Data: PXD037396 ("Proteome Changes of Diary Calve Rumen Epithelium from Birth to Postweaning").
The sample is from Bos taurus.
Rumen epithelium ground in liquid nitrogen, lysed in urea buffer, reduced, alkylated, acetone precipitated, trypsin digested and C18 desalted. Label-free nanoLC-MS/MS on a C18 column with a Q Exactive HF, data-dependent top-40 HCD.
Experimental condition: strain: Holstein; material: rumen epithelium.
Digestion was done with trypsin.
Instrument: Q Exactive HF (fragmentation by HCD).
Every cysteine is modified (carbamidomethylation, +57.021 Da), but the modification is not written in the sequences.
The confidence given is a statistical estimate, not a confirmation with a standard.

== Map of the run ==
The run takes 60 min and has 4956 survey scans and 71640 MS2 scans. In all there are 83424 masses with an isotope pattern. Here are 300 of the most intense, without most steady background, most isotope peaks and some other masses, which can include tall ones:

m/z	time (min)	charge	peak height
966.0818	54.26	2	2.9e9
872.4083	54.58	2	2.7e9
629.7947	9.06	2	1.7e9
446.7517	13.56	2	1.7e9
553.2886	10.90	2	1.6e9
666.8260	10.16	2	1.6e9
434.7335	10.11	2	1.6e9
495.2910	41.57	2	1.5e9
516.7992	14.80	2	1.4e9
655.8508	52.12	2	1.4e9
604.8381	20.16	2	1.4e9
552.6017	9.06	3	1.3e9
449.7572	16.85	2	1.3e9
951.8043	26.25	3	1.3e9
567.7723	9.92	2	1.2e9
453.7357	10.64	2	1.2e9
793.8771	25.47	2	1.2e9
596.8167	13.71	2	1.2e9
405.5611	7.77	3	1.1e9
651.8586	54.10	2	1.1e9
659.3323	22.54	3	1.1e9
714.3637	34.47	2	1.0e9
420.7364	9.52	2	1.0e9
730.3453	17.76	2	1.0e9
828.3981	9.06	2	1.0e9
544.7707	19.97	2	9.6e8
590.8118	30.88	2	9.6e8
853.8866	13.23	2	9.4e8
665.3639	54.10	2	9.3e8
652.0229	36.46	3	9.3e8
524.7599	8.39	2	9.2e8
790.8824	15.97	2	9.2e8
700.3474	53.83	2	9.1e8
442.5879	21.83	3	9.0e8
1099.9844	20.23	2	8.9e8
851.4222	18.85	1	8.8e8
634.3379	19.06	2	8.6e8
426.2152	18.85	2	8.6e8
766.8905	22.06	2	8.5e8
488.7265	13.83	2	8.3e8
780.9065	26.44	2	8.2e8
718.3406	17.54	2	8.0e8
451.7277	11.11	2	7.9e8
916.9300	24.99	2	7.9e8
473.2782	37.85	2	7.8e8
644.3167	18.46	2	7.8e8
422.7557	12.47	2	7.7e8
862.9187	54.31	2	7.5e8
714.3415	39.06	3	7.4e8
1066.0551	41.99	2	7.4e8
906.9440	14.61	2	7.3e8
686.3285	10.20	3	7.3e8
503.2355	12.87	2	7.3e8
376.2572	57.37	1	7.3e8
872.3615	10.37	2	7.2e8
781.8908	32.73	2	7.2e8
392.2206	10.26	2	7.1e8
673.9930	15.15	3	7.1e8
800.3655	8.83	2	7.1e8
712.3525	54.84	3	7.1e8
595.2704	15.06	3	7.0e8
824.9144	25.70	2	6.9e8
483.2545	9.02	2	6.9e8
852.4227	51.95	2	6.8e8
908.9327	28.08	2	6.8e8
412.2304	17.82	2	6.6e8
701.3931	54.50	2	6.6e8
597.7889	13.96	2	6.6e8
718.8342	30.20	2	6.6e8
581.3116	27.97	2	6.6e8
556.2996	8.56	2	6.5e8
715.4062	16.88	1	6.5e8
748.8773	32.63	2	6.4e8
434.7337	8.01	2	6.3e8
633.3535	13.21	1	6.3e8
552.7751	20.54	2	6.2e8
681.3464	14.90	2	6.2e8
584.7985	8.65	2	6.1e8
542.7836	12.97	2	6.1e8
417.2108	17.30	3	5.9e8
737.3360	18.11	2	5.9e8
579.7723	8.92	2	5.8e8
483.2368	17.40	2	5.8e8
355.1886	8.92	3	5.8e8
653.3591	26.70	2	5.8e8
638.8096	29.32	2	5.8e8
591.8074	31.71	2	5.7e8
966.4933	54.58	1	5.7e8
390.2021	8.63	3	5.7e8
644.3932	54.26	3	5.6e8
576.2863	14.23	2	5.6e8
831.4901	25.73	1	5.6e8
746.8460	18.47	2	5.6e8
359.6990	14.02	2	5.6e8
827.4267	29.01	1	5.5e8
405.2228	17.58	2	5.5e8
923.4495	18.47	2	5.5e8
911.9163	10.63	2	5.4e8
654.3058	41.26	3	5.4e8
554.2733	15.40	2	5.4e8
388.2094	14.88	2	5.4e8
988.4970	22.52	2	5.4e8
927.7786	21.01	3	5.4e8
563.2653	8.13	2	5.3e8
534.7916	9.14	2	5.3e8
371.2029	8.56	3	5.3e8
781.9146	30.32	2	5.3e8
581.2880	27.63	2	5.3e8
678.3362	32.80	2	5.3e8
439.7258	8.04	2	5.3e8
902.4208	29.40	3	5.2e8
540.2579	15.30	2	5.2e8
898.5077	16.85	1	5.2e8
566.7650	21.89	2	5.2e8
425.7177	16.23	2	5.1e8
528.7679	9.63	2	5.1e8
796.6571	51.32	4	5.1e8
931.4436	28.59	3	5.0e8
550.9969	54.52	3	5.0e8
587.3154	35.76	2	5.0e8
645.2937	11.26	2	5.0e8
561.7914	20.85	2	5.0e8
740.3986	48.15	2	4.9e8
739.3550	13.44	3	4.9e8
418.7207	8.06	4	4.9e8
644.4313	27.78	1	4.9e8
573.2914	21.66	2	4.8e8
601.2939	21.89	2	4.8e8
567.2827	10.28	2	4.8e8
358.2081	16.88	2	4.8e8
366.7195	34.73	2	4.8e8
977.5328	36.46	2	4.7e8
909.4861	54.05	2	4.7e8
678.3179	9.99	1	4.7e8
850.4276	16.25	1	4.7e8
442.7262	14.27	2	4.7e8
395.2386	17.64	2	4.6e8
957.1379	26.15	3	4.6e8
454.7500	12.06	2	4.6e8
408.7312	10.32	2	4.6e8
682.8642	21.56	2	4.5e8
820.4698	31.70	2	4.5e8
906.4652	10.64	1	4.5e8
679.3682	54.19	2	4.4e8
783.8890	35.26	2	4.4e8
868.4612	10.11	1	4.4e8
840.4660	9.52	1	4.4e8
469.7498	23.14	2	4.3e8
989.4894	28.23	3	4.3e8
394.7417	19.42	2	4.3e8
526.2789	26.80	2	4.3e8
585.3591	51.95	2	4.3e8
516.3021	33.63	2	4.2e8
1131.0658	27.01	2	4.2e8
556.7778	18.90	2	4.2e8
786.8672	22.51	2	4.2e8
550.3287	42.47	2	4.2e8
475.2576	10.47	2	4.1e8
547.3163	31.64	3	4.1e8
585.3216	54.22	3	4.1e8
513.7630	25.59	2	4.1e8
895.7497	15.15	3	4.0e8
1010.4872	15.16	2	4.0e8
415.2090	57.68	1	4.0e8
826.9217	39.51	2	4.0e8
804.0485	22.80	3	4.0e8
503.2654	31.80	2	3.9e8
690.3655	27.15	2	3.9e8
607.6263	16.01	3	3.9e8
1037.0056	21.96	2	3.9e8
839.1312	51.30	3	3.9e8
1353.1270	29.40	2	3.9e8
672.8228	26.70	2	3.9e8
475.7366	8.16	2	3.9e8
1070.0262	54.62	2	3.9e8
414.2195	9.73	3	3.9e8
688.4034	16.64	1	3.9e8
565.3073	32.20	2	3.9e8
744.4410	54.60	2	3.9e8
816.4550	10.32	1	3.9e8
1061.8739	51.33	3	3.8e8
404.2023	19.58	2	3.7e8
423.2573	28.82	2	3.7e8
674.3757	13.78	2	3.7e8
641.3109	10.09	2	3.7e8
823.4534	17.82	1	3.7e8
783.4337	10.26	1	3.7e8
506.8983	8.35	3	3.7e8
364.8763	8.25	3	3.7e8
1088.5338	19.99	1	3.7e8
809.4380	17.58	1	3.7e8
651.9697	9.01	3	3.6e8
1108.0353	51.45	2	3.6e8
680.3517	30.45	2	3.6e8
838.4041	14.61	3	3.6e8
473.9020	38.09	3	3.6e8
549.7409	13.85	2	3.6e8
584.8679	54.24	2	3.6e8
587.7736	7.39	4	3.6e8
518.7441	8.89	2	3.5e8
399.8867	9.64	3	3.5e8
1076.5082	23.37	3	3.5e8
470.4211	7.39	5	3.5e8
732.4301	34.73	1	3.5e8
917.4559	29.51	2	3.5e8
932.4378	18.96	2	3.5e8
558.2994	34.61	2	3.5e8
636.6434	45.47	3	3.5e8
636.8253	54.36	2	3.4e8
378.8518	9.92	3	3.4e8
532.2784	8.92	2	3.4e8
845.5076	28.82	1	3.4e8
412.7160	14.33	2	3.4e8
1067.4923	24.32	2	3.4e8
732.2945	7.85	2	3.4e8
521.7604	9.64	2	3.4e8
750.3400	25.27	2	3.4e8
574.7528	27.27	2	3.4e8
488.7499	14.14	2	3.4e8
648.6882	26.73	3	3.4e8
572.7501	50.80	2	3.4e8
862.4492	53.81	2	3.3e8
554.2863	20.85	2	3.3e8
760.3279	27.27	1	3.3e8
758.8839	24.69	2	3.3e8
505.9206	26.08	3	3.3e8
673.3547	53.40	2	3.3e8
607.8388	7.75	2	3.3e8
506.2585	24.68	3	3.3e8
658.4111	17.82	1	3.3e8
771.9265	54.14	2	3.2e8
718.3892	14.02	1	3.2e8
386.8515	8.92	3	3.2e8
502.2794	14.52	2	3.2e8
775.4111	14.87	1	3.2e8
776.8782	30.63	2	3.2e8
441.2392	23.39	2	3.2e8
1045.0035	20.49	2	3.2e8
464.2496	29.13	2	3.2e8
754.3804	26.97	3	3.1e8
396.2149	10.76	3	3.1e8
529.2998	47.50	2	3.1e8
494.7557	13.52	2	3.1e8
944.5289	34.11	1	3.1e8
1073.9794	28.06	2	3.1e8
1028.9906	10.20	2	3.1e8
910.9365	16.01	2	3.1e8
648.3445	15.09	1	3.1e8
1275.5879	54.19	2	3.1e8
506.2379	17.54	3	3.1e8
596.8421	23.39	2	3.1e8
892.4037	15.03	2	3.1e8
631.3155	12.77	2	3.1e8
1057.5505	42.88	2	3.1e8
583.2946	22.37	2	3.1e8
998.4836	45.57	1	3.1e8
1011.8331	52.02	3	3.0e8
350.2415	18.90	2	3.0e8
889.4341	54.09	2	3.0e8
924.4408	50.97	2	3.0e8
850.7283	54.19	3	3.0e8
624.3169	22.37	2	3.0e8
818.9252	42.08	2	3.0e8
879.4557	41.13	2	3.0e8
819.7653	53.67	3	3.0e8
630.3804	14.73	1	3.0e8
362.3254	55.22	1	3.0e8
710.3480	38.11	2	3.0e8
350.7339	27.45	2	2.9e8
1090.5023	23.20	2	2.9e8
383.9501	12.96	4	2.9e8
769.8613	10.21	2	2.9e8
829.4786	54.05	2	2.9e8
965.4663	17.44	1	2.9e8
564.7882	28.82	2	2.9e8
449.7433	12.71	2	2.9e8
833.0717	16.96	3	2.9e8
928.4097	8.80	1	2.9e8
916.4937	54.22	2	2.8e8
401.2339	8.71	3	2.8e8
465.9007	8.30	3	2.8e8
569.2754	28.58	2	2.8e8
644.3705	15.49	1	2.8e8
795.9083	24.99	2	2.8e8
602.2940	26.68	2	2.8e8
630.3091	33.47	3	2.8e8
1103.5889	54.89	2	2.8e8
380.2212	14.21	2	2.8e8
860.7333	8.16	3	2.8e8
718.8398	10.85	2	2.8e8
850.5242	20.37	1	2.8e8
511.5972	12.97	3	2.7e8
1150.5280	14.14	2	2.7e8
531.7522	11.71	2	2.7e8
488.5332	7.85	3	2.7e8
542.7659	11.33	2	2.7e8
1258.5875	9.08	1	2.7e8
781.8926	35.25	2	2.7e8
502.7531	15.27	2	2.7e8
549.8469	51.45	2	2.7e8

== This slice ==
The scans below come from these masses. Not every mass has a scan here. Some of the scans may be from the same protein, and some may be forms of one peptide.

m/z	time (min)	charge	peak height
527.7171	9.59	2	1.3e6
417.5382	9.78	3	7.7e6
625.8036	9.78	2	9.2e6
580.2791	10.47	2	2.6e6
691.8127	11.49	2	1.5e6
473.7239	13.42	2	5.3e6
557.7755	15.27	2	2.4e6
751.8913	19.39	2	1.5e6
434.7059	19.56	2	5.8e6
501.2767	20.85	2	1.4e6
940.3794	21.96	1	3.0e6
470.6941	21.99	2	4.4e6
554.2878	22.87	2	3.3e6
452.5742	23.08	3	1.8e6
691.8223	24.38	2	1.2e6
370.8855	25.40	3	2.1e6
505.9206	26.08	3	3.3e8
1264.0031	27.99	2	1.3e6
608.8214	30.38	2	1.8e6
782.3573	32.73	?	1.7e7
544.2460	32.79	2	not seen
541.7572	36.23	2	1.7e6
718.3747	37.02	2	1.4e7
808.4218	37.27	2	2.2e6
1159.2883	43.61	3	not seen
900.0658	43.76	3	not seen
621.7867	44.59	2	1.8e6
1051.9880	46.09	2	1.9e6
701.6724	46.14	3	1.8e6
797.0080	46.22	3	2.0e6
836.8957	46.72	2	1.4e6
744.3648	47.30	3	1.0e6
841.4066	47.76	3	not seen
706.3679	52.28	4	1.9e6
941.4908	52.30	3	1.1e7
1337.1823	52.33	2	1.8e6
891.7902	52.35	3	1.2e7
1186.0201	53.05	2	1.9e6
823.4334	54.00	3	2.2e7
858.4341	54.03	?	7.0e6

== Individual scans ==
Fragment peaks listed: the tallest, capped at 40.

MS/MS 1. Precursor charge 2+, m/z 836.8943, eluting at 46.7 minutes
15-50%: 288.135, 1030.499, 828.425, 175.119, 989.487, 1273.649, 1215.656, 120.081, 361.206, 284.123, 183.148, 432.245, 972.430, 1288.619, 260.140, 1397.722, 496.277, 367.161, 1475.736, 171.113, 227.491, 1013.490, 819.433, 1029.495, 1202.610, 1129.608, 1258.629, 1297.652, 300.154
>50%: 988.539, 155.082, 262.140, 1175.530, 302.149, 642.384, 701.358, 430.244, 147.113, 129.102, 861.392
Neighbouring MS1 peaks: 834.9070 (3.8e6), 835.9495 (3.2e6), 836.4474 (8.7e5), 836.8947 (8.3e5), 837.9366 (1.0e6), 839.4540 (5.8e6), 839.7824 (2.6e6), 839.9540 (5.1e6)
Interpretation: GPETLWQCPSSPWK - confident, 99%
Source protein: Scavenger receptor cysteine-rich type 1 protein M130 (CD163, P85521)
What each peak is: y1 147.11, y3 430.24, y6 701.36, y7 861.39, y9 1175.53, y10 1288.62, b2 155.08, b3 284.12, b8 972.43, y1-H2O 129.10, b4-H2O 367.16

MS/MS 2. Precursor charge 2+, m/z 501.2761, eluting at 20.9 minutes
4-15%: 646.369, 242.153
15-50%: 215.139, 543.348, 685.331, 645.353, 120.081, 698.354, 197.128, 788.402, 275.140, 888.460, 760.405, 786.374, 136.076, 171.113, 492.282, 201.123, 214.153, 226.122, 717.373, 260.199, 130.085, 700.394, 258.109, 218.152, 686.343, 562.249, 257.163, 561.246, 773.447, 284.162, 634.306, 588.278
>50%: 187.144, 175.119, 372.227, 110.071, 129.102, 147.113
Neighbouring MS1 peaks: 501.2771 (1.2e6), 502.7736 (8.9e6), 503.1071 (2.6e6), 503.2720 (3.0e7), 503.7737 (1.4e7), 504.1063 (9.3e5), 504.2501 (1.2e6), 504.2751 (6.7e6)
Interpretation: QLGCPSVIK - fairly confident, 85%
Source protein: Scavenger receptor cysteine-rich type 1 protein M130 (CD163, P85521)
What each peak is: y1 147.11, y2 260.20, y5 543.35, y7 760.41, b2 242.15, y1-H2O 129.10, y1-NH3 130.09, y4-NH3(2+) 215.14, y6-NH3 686.34, a2 214.15, int PSV 284.16

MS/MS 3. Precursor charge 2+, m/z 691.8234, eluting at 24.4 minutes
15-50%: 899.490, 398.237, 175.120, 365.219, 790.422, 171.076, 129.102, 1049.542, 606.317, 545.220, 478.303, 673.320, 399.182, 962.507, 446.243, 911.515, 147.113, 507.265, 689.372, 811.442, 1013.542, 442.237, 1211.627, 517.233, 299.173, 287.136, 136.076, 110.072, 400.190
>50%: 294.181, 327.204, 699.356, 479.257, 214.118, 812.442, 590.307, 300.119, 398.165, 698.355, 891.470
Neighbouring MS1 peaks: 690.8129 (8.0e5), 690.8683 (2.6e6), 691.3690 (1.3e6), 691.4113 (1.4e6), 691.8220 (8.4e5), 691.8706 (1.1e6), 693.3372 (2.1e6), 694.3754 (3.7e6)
Interpretation: SDMSATTVGVVCR - confident, 99%
Source protein: Scavenger receptor cysteine-rich type 1 protein M130 (CD163, P85521)
What each peak is: y1 175.12, y5 590.31, y6 689.37, y7 790.42, y8 891.47, y8(2+) 446.24, y9 962.51, y10 1049.54

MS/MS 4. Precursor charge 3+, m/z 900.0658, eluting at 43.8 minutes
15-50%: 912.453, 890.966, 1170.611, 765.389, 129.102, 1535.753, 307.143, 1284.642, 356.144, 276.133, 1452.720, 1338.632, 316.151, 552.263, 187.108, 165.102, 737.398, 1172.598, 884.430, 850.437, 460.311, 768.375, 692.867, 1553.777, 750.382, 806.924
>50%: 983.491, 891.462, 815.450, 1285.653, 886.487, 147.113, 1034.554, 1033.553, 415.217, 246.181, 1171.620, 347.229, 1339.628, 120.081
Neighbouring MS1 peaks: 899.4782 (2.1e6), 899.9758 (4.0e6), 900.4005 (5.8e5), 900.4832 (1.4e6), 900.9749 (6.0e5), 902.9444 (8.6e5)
Interpretation: FQGQWGTVCDDNFNLDHASVVCK with an M+1 precursor - tentative, 50% or ENYGSM[Oxidation]TSMDYESRNDNVELTVK - doubtful, 5%
Source protein: Scavenger receptor cysteine-rich type 1 protein M130 (CD163, P85521), if the peptide is right
What each peak is (top candidate): y1 147.11, y2 307.14, b2 276.13, y1-H2O 129.10, Imm-F 120.08

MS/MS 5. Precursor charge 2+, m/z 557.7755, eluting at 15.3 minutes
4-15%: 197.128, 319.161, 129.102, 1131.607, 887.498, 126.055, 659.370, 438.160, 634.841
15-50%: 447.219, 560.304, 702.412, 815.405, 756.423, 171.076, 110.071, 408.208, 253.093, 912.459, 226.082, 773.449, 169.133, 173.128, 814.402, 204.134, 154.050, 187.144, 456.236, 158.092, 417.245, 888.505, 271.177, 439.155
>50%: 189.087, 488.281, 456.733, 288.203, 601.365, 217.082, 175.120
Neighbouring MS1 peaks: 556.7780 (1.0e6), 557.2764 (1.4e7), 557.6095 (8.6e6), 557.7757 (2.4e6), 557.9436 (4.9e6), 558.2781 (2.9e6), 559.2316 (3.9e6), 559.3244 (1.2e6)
Interpretation: ENDPVLGADGK - confident, 99%
Source protein: SPINK5 protein (SPINK5, A6QQG1)
What each peak is: y2 204.13, y3 319.16, y5 447.22, y6 560.30, y7 659.37, y8 756.42, y1-H2O 129.10, b2-H2O 226.08, b4-H2O 438.16

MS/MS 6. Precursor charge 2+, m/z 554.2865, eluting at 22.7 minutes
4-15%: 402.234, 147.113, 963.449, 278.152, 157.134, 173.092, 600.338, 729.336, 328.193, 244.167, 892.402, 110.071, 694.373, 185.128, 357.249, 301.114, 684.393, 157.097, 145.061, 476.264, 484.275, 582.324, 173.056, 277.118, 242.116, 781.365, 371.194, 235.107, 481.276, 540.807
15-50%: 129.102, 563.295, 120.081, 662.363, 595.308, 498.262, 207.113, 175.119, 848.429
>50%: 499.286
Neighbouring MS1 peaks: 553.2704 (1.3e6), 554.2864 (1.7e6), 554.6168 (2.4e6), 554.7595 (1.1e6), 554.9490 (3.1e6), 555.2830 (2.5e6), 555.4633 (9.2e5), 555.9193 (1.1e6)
Interpretation: GDQLVPYSTK - confident, 99%
Source protein: TMEM43 protein (TMEM43, A6QQR5)
What each peak is: y1 147.11, y5 595.31, y6 694.37, b2 173.06, b3 301.11, y1-H2O 129.10, a2 145.06

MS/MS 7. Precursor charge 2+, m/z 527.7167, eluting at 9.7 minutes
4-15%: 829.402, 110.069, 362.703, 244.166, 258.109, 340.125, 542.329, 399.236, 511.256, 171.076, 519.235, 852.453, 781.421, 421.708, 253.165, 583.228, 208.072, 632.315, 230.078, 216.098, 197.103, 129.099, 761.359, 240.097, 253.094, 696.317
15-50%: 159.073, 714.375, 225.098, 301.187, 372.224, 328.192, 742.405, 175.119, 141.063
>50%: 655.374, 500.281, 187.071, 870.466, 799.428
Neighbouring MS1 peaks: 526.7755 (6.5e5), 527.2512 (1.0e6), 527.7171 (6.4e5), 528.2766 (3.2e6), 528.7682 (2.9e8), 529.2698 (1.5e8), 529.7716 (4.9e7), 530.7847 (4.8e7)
Interpretation: NDELM[Oxidation]CTR - fairly confident, 90%
Source protein: SPINK5 protein (SPINK5, A6QQG1)
What each peak is: y1 175.12, y4 583.23, y5 696.32, b2 230.08, y4-CH4SO 519.24, y5-CH4SO 632.32, y6-CH4SO 761.36

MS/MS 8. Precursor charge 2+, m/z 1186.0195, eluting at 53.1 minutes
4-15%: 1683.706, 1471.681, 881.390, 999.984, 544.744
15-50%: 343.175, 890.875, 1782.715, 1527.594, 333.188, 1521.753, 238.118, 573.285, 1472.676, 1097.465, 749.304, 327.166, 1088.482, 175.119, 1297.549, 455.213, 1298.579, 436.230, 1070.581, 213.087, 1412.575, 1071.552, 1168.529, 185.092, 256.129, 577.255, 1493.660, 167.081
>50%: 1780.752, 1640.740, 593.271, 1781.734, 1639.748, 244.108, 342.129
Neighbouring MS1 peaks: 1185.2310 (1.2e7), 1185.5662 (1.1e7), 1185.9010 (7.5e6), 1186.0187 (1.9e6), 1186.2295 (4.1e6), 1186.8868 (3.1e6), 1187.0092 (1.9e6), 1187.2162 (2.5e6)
Interpretation: GWVFTPGVDDAESECGLDNFR - confident, 99%
Source protein: Phosphomevalonate kinase (PMVK, Q2KIU2)
What each peak is: y1 175.12, y3 436.23, y7 881.39, y9 1097.47, y11 1297.55, y12 1412.58, y13 1527.59, y15 1683.71, y16 1780.75, y16(2+) 890.88, b2 244.11, b3 343.18, b5-H2O 573.29, int TPG-H2O 238.12, int TPG 256.13

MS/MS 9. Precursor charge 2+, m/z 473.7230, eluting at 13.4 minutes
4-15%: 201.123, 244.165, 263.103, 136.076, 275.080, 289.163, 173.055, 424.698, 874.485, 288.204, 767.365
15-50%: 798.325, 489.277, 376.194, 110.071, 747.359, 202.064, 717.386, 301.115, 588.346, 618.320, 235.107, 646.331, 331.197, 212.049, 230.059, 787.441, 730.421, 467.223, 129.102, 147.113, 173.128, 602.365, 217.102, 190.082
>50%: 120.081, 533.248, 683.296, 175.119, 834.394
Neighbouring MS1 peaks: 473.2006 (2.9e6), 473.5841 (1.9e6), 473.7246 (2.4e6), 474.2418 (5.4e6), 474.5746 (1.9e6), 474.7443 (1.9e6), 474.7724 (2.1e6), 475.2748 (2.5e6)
Interpretation: N[Deamidated]GQLPCTR - fairly confident, 95%
Source protein: SPINK5 protein (SPINK5, A6QQG1)
What each peak is: y1 175.12, y4 533.25, y5 646.33, b2 173.06, b3 301.12

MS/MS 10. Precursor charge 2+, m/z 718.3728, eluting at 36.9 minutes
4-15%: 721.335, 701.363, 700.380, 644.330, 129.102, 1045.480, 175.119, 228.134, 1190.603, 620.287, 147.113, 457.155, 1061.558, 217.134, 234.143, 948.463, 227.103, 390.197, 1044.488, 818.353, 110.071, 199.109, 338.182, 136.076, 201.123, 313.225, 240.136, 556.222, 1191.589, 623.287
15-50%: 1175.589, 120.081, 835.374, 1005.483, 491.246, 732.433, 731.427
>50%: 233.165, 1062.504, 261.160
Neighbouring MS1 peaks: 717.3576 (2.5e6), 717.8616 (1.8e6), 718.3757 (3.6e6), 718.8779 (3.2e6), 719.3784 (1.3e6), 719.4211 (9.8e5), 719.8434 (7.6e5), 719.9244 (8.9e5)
Interpretation: LFIGGLNTETNEK - confident, 99%
Source protein: RNA binding motif protein X-linked (RBMX, D3JUI8)
What each peak is: y1 147.11, y3 390.20, y4 491.25, y5 620.29, y6 721.34, y7 835.37, y8 948.46, y9 1005.48, y10 1062.50, y11 1175.59, b2 261.16, y1-H2O 129.10, y7-NH3 818.35, y10-H2O 1044.49, y10-NH3 1045.48, a2 233.17, int LN 228.13, Imm-F 120.08

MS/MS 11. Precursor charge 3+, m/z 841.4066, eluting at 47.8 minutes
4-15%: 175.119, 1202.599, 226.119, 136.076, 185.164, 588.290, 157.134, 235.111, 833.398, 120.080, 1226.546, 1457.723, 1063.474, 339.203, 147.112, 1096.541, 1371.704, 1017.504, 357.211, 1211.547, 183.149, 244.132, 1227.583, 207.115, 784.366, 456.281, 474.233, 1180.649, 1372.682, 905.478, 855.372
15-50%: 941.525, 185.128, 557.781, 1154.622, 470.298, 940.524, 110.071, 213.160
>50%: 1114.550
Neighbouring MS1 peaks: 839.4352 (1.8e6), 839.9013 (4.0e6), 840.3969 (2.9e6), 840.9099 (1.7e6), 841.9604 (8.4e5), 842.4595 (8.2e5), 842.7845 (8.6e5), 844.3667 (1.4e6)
Interpretation: LAVDFLSNEGHIYSTVDDDHFK - tentative, 60%
Source protein: Replication protein A 32 kDa subunit (RPA2, F6RU89), if the peptide is right
What each peak is: y1 147.11, y9 1063.47, y10 1226.55, b2 185.13, a2 157.13, Imm-H 110.07, Imm-F 120.08, Imm-Y 136.08

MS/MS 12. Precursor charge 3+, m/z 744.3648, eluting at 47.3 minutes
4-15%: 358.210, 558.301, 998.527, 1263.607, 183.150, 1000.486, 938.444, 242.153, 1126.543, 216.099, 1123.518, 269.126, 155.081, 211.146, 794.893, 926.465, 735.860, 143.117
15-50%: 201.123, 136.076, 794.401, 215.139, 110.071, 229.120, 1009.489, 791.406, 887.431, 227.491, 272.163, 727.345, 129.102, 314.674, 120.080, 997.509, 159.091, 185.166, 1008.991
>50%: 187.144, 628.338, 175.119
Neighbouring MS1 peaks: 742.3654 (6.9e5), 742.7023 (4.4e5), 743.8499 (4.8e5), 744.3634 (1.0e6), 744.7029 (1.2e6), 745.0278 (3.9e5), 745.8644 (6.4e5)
Interpretation: TLGSVGEPINHEAWEWLHR - fairly confident, 90%
Source protein: Acetyl-coenzyme A synthetase (ACSS1, A4FUC5)
What each peak is: y1 175.12, y6 926.47, y7 997.51, y8 1126.54, y9 1263.61, y12(2+) 794.40, y14(2+) 887.43, y17(2+) 1008.99, b2 215.14, b3 272.16, y17-NH3(2+) 1000.49, a2 187.14, int PI-CO 183.15, int PI 211.15, Imm-H 110.07, Imm-W 159.09, y17(2+) M+1 1009.49

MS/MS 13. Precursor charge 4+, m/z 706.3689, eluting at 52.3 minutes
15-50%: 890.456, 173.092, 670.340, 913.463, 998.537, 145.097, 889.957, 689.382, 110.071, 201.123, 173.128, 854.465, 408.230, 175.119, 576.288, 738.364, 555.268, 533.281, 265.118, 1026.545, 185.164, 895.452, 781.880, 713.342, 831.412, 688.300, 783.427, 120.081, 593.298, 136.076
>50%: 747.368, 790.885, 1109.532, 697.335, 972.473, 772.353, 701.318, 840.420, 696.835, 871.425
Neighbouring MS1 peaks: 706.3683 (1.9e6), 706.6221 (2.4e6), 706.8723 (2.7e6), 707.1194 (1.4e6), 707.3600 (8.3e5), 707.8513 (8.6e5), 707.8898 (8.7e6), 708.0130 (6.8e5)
Interpretation: TATSLAEGLSLVVSPSSIHTVAPENEGR - fairly confident, 90%
Source protein: TMEM43 protein (TMEM43, A6QQR5)
What each peak is: y1 175.12, y6 701.32, y7 772.35, y8 871.43, y9 972.47, y10 1109.53, y10(2+) 555.27, y14(2+) 747.37, y15(2+) 790.89, y16(2+) 840.42, y17(2+) 889.96, b2 173.09, y14-H2O(2+) 738.36, y15-H2O(2+) 781.88, y16-H2O(2+) 831.41, b8-H2O 713.34, b10-H2O 913.46, b11-H2O 1026.55, a2 145.10, int SL-CO 173.13, int SL 201.12, Imm-H 110.07, y17(2+) M+1 890.46

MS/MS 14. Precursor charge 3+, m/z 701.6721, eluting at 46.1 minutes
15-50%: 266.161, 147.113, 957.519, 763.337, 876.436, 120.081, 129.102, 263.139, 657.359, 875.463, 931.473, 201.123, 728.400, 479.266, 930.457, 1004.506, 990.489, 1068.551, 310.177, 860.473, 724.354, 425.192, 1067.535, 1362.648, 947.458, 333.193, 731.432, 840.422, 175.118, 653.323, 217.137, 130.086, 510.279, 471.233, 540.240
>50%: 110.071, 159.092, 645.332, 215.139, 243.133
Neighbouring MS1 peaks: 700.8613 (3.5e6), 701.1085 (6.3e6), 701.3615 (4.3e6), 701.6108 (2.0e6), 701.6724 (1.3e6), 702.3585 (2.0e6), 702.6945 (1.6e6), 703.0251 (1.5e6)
Interpretation: VDSHTLASSNTDFAFSLYK - confident, 99%
Source protein: Serpin A3-5 (SERPINA3-5, A2I7N1)
What each peak is: y1 147.11, y2 310.18, y5 657.36, y6 728.40, y7 875.46, y8 990.49, b5 540.24, b6 653.32, b7 724.35, y1-H2O 129.10, y1-NH3 130.09, Imm-H 110.07, Imm-F 120.08

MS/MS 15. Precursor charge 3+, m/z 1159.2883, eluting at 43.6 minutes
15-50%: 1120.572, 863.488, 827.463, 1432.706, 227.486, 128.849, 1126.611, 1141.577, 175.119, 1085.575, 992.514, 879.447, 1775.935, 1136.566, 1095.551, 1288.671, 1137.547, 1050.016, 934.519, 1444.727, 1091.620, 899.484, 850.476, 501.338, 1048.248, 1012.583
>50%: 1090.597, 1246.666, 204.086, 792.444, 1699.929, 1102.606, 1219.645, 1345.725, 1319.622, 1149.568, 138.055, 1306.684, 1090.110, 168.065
Interpretation: AHSSPASLQLGAVSPGTLTPTGVVSGPAAAPAAQHLR with an M+1 precursor - fairly confident, 90%
Source protein: Transcriptional coactivator YAP1 (YAP1, F1MK73)
What each peak is: y1 175.12, y7 792.44, y8 863.49, y9 934.52, y11 1102.61, y13 1246.67, y14 1345.73, y18 1699.93, y18(2+) 850.48, b9 879.45, b10 992.51, b12 1120.57, b13 1219.65, b14 1306.68, b19 1775.94, y11-NH3 1085.58, b14-H2O 1288.67

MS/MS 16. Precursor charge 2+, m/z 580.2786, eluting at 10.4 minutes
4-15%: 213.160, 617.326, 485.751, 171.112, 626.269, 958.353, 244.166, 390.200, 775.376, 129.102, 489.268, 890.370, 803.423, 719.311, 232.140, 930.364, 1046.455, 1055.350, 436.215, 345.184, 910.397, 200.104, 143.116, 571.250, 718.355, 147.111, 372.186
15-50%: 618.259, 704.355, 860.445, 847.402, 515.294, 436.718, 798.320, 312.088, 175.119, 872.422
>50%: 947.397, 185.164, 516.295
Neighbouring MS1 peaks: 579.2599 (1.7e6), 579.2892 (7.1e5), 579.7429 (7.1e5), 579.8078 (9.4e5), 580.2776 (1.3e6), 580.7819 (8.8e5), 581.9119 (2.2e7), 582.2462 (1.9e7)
Interpretation: LVGGNTPCEGR - confident, 99%
Source protein: Scavenger receptor cysteine-rich type 1 protein M130 (CD163, P85521)
What each peak is: y1 175.12, y2 232.14, y5 618.26, y6 719.31, y8 890.37, y9 947.40, y10 1046.46, b2 213.16, y9-NH3 930.36, b9-H2O 910.40, a2 185.16

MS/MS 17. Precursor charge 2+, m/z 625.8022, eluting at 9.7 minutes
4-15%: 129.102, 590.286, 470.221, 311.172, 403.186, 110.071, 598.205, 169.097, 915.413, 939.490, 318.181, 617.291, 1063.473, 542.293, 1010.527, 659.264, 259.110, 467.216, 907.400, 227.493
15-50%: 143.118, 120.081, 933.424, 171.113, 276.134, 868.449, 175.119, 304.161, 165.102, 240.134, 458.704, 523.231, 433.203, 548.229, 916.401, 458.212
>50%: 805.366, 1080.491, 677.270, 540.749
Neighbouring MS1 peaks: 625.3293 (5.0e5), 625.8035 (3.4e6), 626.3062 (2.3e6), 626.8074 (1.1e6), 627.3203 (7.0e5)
Interpretation: AVFQKEDEER - confident, 99%
Source protein: SPINK5 protein (SPINK5, A6QQG1)
What each peak is: y1 175.12, y2 304.16, y3 433.20, y4 548.23, y5 677.27, y6 805.37, y6(2+) 403.19, y7 933.42, y7(2+) 467.22, y8 1080.49, y8(2+) 540.75, y9(2+) 590.29, b2 171.11, b3 318.18, y5-H2O 659.26, y7-H2O 915.41, y7-NH3 916.40, y7-H2O(2+) 458.21, y7-NH3(2+) 458.70, y8-NH3 1063.47, a2 143.12, parent-NH3(2+) 617.29, int FQ 276.13, Imm-F 120.08

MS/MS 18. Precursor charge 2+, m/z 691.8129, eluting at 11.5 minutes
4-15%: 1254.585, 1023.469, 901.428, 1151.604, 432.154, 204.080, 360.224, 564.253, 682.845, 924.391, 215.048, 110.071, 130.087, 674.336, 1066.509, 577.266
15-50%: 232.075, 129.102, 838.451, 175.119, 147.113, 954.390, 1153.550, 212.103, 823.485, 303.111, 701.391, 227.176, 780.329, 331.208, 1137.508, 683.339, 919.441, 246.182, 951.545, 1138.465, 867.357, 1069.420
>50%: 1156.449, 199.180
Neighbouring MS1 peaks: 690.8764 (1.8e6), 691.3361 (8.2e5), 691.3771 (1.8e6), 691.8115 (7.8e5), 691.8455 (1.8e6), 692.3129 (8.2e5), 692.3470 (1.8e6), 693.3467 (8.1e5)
Interpretation: LISDSSSETCAGR - confident, 99%
Source protein: Scavenger receptor cysteine-rich type 1 protein M130 (CD163, P85521)
What each peak is: y1 175.12, y5 564.25, y7 780.33, y8 867.36, y9 954.39, y10 1069.42, y11 1156.45, b2 227.18, a2 199.18

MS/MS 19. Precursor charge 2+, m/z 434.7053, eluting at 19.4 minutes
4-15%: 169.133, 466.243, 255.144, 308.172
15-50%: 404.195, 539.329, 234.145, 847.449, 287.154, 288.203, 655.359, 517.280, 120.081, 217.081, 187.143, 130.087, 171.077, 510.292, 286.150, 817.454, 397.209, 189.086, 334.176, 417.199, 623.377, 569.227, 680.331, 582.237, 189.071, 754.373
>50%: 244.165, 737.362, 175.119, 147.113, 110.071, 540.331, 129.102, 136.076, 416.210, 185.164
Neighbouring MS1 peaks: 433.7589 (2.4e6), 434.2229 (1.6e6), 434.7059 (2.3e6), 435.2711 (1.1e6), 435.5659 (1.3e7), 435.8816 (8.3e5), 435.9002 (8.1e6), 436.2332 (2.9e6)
Interpretation: MGYLCPK - confident, 99%
Source protein: SPINK5 protein (SPINK5, A6QQG1)
What each peak is: y1 147.11, y2 244.17, y3 404.20, y4 517.28, y6 737.36, b2 189.07, y1-H2O 129.10, y1-NH3 130.09, int GYL 334.18, Imm-Y 136.08
Likely co-fragmented peptide: ITDSAGHILYSK [z=3] - y2 234.15, y3 397.21, b4 417.20, y4 510.29, y5 623.38, y7 817.45

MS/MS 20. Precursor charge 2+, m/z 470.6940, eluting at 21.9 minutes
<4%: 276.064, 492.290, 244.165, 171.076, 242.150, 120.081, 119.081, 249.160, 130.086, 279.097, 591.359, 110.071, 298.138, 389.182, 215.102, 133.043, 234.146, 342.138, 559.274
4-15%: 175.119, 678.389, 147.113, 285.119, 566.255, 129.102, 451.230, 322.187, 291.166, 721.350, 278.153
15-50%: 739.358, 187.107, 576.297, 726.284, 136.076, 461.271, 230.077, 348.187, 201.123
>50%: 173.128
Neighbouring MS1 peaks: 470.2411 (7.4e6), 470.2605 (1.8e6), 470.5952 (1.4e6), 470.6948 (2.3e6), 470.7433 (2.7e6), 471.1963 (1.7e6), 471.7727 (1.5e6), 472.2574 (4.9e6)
Interpretation: DVCDEFR - confident, 99%
Source protein: SPINK5 protein (SPINK5, A6QQG1)
What each peak is: y1 175.12, y2 322.19, y3 451.23, y4 566.26, y5 726.28, b2 215.10, a2 187.11, Imm-F 120.08, Imm-C(cam) 133.04

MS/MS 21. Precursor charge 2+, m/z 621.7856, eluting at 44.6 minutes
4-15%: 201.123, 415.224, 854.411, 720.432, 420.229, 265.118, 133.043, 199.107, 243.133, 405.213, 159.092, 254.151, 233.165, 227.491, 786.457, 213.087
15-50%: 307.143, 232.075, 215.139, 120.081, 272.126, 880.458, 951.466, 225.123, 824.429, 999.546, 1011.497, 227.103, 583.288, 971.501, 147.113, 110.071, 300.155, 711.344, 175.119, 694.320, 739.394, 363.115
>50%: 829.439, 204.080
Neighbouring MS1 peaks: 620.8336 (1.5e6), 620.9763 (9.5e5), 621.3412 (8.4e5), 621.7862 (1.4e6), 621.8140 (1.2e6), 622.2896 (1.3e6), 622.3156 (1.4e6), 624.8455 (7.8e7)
Interpretation: CAMCAELFLK - fairly confident, 90%
Source protein: SPINK5 protein (SPINK5, A6QQG1)
What each peak is: y1 147.11, y6 720.43, y7 880.46, y8 1011.50, b2 232.08, b3 363.12, a1 133.04, a2 204.08, Imm-F 120.08
Likely co-fragmented peptide: GDVFIQYICK [z=2] - b3 272.13, y2 307.14, y3 420.23, y4 583.29, y5 711.34, y6 824.43, y7 971.50

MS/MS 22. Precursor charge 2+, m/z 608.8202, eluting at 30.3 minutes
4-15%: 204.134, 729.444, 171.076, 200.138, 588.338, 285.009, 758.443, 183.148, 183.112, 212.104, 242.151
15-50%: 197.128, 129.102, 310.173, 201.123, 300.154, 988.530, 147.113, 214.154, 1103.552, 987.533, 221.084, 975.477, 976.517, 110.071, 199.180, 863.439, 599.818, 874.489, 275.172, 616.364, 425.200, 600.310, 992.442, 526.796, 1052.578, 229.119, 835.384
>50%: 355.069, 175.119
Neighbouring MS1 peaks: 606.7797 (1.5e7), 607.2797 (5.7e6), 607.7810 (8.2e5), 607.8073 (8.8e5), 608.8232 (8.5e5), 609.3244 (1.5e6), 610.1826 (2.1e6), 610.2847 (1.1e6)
Interpretation: QLGCGLALEAGK - confident, 99%
Source protein: Scavenger receptor cysteine-rich type 1 protein M130 (CD163, P85521)
What each peak is: y1 147.11, y2 204.13, y3 275.17, y6 588.34, y8 758.44, y10 975.48, b2 242.15, y1-H2O 129.10, a2 214.15, parent-H2O(2+) 599.82, parent-NH3(2+) 600.31

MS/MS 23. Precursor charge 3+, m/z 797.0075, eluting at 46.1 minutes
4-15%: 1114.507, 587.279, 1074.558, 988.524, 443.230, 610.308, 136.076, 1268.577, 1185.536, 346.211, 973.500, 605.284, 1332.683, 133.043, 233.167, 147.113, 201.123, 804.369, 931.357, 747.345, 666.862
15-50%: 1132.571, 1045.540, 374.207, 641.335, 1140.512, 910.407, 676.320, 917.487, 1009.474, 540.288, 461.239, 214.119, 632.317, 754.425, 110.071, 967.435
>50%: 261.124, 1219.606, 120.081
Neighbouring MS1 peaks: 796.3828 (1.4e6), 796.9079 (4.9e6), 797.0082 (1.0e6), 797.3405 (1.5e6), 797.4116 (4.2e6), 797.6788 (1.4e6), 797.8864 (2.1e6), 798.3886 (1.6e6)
Interpretation: MHGNLCSMCLAFYQAEAEEK - fairly confident, 90%
Source protein: SPINK5 protein (SPINK5, A6QQG1)
What each peak is: y1 147.11, y5 605.28, y6 676.32, y7 804.37, y8 967.44, y9 1114.51, y10 1185.54, b8 931.36, y5-H2O 587.28, Imm-H 110.07, Imm-F 120.08, Imm-C(cam) 133.04, Imm-Y 136.08

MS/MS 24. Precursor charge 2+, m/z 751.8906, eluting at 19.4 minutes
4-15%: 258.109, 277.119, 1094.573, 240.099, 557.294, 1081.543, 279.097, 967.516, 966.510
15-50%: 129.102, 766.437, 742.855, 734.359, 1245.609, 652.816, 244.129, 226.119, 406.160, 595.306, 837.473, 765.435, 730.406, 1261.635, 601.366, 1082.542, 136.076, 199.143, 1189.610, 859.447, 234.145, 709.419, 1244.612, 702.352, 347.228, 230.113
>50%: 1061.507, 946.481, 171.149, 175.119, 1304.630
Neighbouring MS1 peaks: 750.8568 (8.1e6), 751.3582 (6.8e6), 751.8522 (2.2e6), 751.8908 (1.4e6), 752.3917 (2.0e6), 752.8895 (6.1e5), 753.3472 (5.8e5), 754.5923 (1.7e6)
Interpretation: VVDKDSEEAEIIR - confident, 99%
Source protein: Poly [ADP-ribose] polymerase 1 (PARP1, P18493)
What each peak is: y1 175.12, y5 601.37, y6 730.41, y7 859.45, y8 946.48, y9 1061.51, y10 1189.61, y10(2+) 595.31, y11 1304.63, y11(2+) 652.82, y12(2+) 702.35, b2 199.14, b5 557.29, a2 171.15, int DK 244.13

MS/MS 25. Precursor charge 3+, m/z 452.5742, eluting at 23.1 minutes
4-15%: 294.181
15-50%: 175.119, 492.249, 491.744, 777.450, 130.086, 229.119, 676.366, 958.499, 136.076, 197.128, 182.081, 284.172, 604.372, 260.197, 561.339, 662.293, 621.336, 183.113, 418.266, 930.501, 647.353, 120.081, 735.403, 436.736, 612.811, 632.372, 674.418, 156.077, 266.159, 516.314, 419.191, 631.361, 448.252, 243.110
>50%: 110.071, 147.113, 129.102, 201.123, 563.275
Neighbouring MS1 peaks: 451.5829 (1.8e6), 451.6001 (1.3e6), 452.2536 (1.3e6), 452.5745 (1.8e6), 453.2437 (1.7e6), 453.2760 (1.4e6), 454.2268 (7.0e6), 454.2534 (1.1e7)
Interpretation: NQLQHMSVASIK - confident, 99%
Source protein: Replication protein A 32 kDa subunit (RPA2, F6RU89)
What each peak is: y1 147.11, y2 260.20, y4 418.27, y6 604.37, y7 735.40, y8(2+) 436.74, y11(2+) 621.34, b2 243.11, y1-H2O 129.10, y1-NH3 130.09, y4-NH3(2+) 201.12, y9-NH3(2+) 492.25, Imm-H 110.07

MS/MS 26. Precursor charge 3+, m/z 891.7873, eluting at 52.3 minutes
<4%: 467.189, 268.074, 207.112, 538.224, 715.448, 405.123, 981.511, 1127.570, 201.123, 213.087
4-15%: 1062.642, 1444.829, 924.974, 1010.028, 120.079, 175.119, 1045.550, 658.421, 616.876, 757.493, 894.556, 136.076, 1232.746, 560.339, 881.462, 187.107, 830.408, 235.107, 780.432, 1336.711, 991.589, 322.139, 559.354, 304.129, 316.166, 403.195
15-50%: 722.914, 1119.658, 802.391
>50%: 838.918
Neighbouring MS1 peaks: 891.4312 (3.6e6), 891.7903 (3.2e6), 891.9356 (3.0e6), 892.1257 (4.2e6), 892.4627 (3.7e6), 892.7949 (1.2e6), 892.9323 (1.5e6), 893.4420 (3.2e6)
Interpretation: VSFSYAGLSSDDPDLGPAHVVTVIAR - confident, 99%
Source protein: TMEM43 protein (TMEM43, A6QQR5)
What each peak is: y1 175.12, y5 559.35, y6 658.42, y7 757.49, y8 894.56, y10 1062.64, y11 1119.66, y11(2+) 560.34, y12 1232.75, y12(2+) 616.88, y14 1444.83, y14(2+) 722.91, y15(2+) 780.43, y17(2+) 881.46, y18(2+) 924.97, y19(2+) 981.51, y20(2+) 1010.03, y21(2+) 1045.55, b2 187.11, b3-H2O 316.17, b4-H2O 403.20, int LS 201.12, int SF-CO 207.11, int DP 213.09, int SF 235.11, int SFS-H2O 304.13, int SFS 322.14, int SSDD 405.12, Imm-F 120.08, Imm-Y 136.08

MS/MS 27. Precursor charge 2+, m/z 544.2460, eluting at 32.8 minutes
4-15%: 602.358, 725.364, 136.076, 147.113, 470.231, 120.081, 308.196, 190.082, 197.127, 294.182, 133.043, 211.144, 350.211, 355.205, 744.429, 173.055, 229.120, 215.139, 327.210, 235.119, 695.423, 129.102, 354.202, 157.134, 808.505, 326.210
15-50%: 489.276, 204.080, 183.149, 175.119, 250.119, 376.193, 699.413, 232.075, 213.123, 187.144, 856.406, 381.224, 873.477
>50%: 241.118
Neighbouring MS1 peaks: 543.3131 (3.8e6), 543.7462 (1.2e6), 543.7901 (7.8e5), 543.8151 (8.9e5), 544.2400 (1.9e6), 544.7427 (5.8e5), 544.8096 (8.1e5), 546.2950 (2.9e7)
Interpretation: CAMCASLFK - fairly confident, 90%
Source protein: SPINK5 protein (SPINK5, A6QQG1)
What each peak is: y1 147.11, y2 294.18, y6 725.36, y7 856.41, b2 232.08, y1-H2O 129.10, a1 133.04, a2 204.08, Imm-F 120.08

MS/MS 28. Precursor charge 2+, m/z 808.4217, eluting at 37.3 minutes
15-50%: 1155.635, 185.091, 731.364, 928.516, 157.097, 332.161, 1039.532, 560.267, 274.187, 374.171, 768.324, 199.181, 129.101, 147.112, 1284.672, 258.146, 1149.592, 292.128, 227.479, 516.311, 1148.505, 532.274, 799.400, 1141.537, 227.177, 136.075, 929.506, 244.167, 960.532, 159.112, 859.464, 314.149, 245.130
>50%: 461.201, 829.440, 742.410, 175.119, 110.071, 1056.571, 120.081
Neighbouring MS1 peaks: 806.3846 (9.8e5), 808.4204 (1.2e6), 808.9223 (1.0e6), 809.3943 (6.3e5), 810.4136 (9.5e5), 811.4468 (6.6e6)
Interpretation: SPFEVQVSPEAGIQK - confident, 99%
Source protein: Filamin C (FLNC, A0A3Q1M304)
What each peak is: y1 147.11, y5 516.31, y7 742.41, y8 829.44, y9 928.52, y10 1056.57, y11 1155.64, y12 1284.67, b2 185.09, b3 332.16, b4 461.20, b5 560.27, y1-H2O 129.10, y2-NH3 258.15, y10-NH3 1039.53, b3-H2O 314.15, a2 157.10, a5 532.27, parent-H2O(2+) 799.40, int PF 245.13, int PFE 374.17, Imm-F 120.08

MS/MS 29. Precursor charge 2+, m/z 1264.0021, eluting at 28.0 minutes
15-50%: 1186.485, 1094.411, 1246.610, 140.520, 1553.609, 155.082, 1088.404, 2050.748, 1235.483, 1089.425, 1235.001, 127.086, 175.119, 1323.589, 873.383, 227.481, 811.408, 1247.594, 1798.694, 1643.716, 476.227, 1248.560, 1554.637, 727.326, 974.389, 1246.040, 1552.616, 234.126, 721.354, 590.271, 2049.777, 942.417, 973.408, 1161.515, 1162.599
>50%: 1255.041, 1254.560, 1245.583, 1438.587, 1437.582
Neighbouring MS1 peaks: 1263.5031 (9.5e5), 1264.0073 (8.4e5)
Interpretation: GPPSHGGHMDDGGYSMNFNMSSSR with an M+2 precursor - fairly confident, 90%
Source protein: RNA binding motif protein X-linked (RBMX, D3JUI8)
What each peak is: y1 175.12, y8 942.42, y13 1437.58, y14 1552.62, y16 1798.69, y19 2049.78, b2 155.08, b5 476.23, b7 590.27, b8 727.33, b10 973.41, b11 1088.40, b3-H2O 234.13, a2 127.09, y13 M+1 1438.59, y14 M+1 1553.61

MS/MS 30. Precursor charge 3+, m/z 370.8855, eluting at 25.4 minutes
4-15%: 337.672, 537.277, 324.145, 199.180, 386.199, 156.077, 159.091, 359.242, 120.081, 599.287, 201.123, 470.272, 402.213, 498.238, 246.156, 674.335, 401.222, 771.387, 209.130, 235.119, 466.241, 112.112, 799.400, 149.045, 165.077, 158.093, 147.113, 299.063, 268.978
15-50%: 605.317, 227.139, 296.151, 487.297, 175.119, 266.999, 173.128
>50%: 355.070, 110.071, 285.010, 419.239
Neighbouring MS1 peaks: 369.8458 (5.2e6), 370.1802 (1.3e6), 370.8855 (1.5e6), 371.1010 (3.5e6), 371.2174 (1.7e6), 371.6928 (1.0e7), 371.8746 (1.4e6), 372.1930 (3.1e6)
Interpretation: LLLPHAGYAR - confident, 99%
Source protein: ADAMTS like 5 (ADAMTSL5, A0AAA9S667)
What each peak is: y1 175.12, y2 246.16, y4 466.24, y5 537.28, y6 674.34, y6(2+) 337.67, y7 771.39, y7(2+) 386.20, y1-NH3 158.09, a2 199.18, int LPHA 419.24, Imm-H 110.07

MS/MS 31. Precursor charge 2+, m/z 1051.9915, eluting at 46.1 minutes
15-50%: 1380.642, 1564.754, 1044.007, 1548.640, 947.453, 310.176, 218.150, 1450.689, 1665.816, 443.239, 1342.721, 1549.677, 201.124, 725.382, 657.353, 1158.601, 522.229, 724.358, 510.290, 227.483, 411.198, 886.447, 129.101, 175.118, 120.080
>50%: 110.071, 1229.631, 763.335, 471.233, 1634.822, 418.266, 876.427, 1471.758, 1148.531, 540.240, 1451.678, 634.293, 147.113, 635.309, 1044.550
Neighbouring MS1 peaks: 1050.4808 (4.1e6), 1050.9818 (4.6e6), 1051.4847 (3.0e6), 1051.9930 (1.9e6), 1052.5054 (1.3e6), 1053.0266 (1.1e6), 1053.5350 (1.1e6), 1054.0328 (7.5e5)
The same neutral mass as scan 14, at another charge and at about the same time. The peaks in common include scan 14's b5, b7, y1, y2 and y5.
Interpretation: VDSHTLASSNTDFAFSLYK - fairly confident, 90%
Source protein: Serpin A3-5 (SERPINA3-5, A2I7N1)
What each peak is: y1 147.11, y2 310.18, y4 510.29, y5 657.35, y13 1450.69, b5 540.24, b7 724.36, y1-H2O 129.10, b5-H2O 522.23, b6-H2O 635.31, Imm-H 110.07, Imm-F 120.08

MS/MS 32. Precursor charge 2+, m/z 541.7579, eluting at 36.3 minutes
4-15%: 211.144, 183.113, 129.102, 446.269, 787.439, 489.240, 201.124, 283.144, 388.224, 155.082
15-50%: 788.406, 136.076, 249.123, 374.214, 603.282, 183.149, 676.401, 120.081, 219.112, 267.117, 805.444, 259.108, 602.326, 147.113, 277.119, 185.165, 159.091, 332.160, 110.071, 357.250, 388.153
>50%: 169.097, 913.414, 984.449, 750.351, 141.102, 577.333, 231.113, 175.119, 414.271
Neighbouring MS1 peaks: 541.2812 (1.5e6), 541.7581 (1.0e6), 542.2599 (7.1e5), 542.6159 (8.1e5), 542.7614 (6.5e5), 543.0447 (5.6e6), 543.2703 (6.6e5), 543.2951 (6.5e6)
Interpretation: YMWVDNVR - confident, 98%
Source protein: Scavenger receptor cysteine-rich type 1 protein M130 (CD163, P85521)
What each peak is: y1 175.12, y3 388.22, y5 602.33, y6 788.41, a2 267.12, Imm-Y 136.08, Imm-W 159.09
Likely co-fragmented peptide: EFEVYGPIK [z=2] - y1 147.11, b2 277.12, y3 357.25, y4 414.27, y5 577.33, y6 676.40, y7 805.44

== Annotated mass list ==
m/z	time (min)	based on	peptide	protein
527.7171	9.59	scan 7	NDELM[Oxidation]CTR	SPINK5
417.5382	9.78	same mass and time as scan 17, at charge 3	AVFQKEDEER	SPINK5
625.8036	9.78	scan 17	AVFQKEDEER	SPINK5
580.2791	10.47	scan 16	LVGGNTPCEGR	CD163
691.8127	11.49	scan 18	LISDSSSETCAGR	CD163
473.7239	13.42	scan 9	N[Deamidated]GQLPCTR	SPINK5
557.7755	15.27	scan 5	ENDPVLGADGK	SPINK5
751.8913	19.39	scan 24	VVDKDSEEAEIIR	PARP1
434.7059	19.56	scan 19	MGYLCPK	SPINK5
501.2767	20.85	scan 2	QLGCPSVIK	CD163
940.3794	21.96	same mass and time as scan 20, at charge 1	DVCDEFR	SPINK5
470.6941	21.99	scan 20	DVCDEFR	SPINK5
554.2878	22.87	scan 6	GDQLVPYSTK	TMEM43
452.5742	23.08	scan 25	NQLQHMSVASIK	RPA2
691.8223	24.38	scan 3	SDMSATTVGVVCR	CD163
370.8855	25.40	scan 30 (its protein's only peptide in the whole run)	LLLPHAGYAR	ADAMTSL5 (rests on one peptide)
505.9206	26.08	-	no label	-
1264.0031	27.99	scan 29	GPPSHGGHMDDGGYSMNFNMSSSR with an M+2 precursor	RBMX
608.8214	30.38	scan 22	QLGCGLALEAGK	CD163
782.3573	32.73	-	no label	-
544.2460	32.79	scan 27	CAMCASLFK	SPINK5
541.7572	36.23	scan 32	YMWVDNVR	CD163
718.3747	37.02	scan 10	LFIGGLNTETNEK	RBMX
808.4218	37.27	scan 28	SPFEVQVSPEAGIQK	FLNC
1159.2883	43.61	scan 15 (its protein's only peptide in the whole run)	AHSSPASLQLGAVSPGTLTPTGVVSGPAAAPAAQHLR with an M+1 precursor	YAP1 (rests on one peptide)
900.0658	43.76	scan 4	FQGQWGTVCDDNFNLDHASVVCK with an M+1 precursor (uncertain)	CD163, if the peptide is right
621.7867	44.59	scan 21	CAMCAELFLK	SPINK5
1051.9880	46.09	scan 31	VDSHTLASSNTDFAFSLYK	SERPINA3-5
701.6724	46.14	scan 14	VDSHTLASSNTDFAFSLYK	SERPINA3-5
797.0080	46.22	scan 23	MHGNLCSMCLAFYQAEAEEK	SPINK5
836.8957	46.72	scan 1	GPETLWQCPSSPWK	CD163
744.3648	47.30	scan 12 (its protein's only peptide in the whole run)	TLGSVGEPINHEAWEWLHR	ACSS1 (rests on one peptide)
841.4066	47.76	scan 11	LAVDFLSNEGHIYSTVDDDHFK (uncertain)	RPA2, if the peptide is right
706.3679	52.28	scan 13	TATSLAEGLSLVVSPSSIHTVAPENEGR	TMEM43
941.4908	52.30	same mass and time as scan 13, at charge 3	TATSLAEGLSLVVSPSSIHTVAPENEGR	TMEM43
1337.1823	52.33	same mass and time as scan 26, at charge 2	VSFSYAGLSSDDPDLGPAHVVTVIAR	TMEM43
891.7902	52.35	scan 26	VSFSYAGLSSDDPDLGPAHVVTVIAR	TMEM43
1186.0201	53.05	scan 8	GWVFTPGVDDAESECGLDNFR	PMVK
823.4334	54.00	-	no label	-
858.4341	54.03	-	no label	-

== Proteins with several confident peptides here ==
- Scans 1, 2, 3, 16, 18, 22 and 32: 7 peptides of Scavenger receptor cysteine-rich type 1 protein M130 (CD163, P85521). These scans cover residues 86-94, 579-589, 820-832, 847-859, 881-888, 892-905 and 963-974 of its 1129 residues. Scan 4 may belong here too.
- Scans 5, 7, 9, 17, 19, 20, 21, 23 and 27: 9 peptides of SPINK5 protein (SPINK5, A6QQG1). These scans cover residues 130-139, 260-279, 464-472, 583-590, 676-685, 778-784, 955-973 and 1033-1039 of its 1091 residues.
- Scans 6, 13 and 26: 3 peptides of TMEM43 protein (TMEM43, A6QQR5). These scans cover residues 60-87, 241-266 and 269-278 of its 400 residues.
- Scans 10 and 29: 2 peptides of RNA binding motif protein X-linked (RBMX, D3JUI8). These scans cover residues 10-22 and 121-144 of its 391 residues.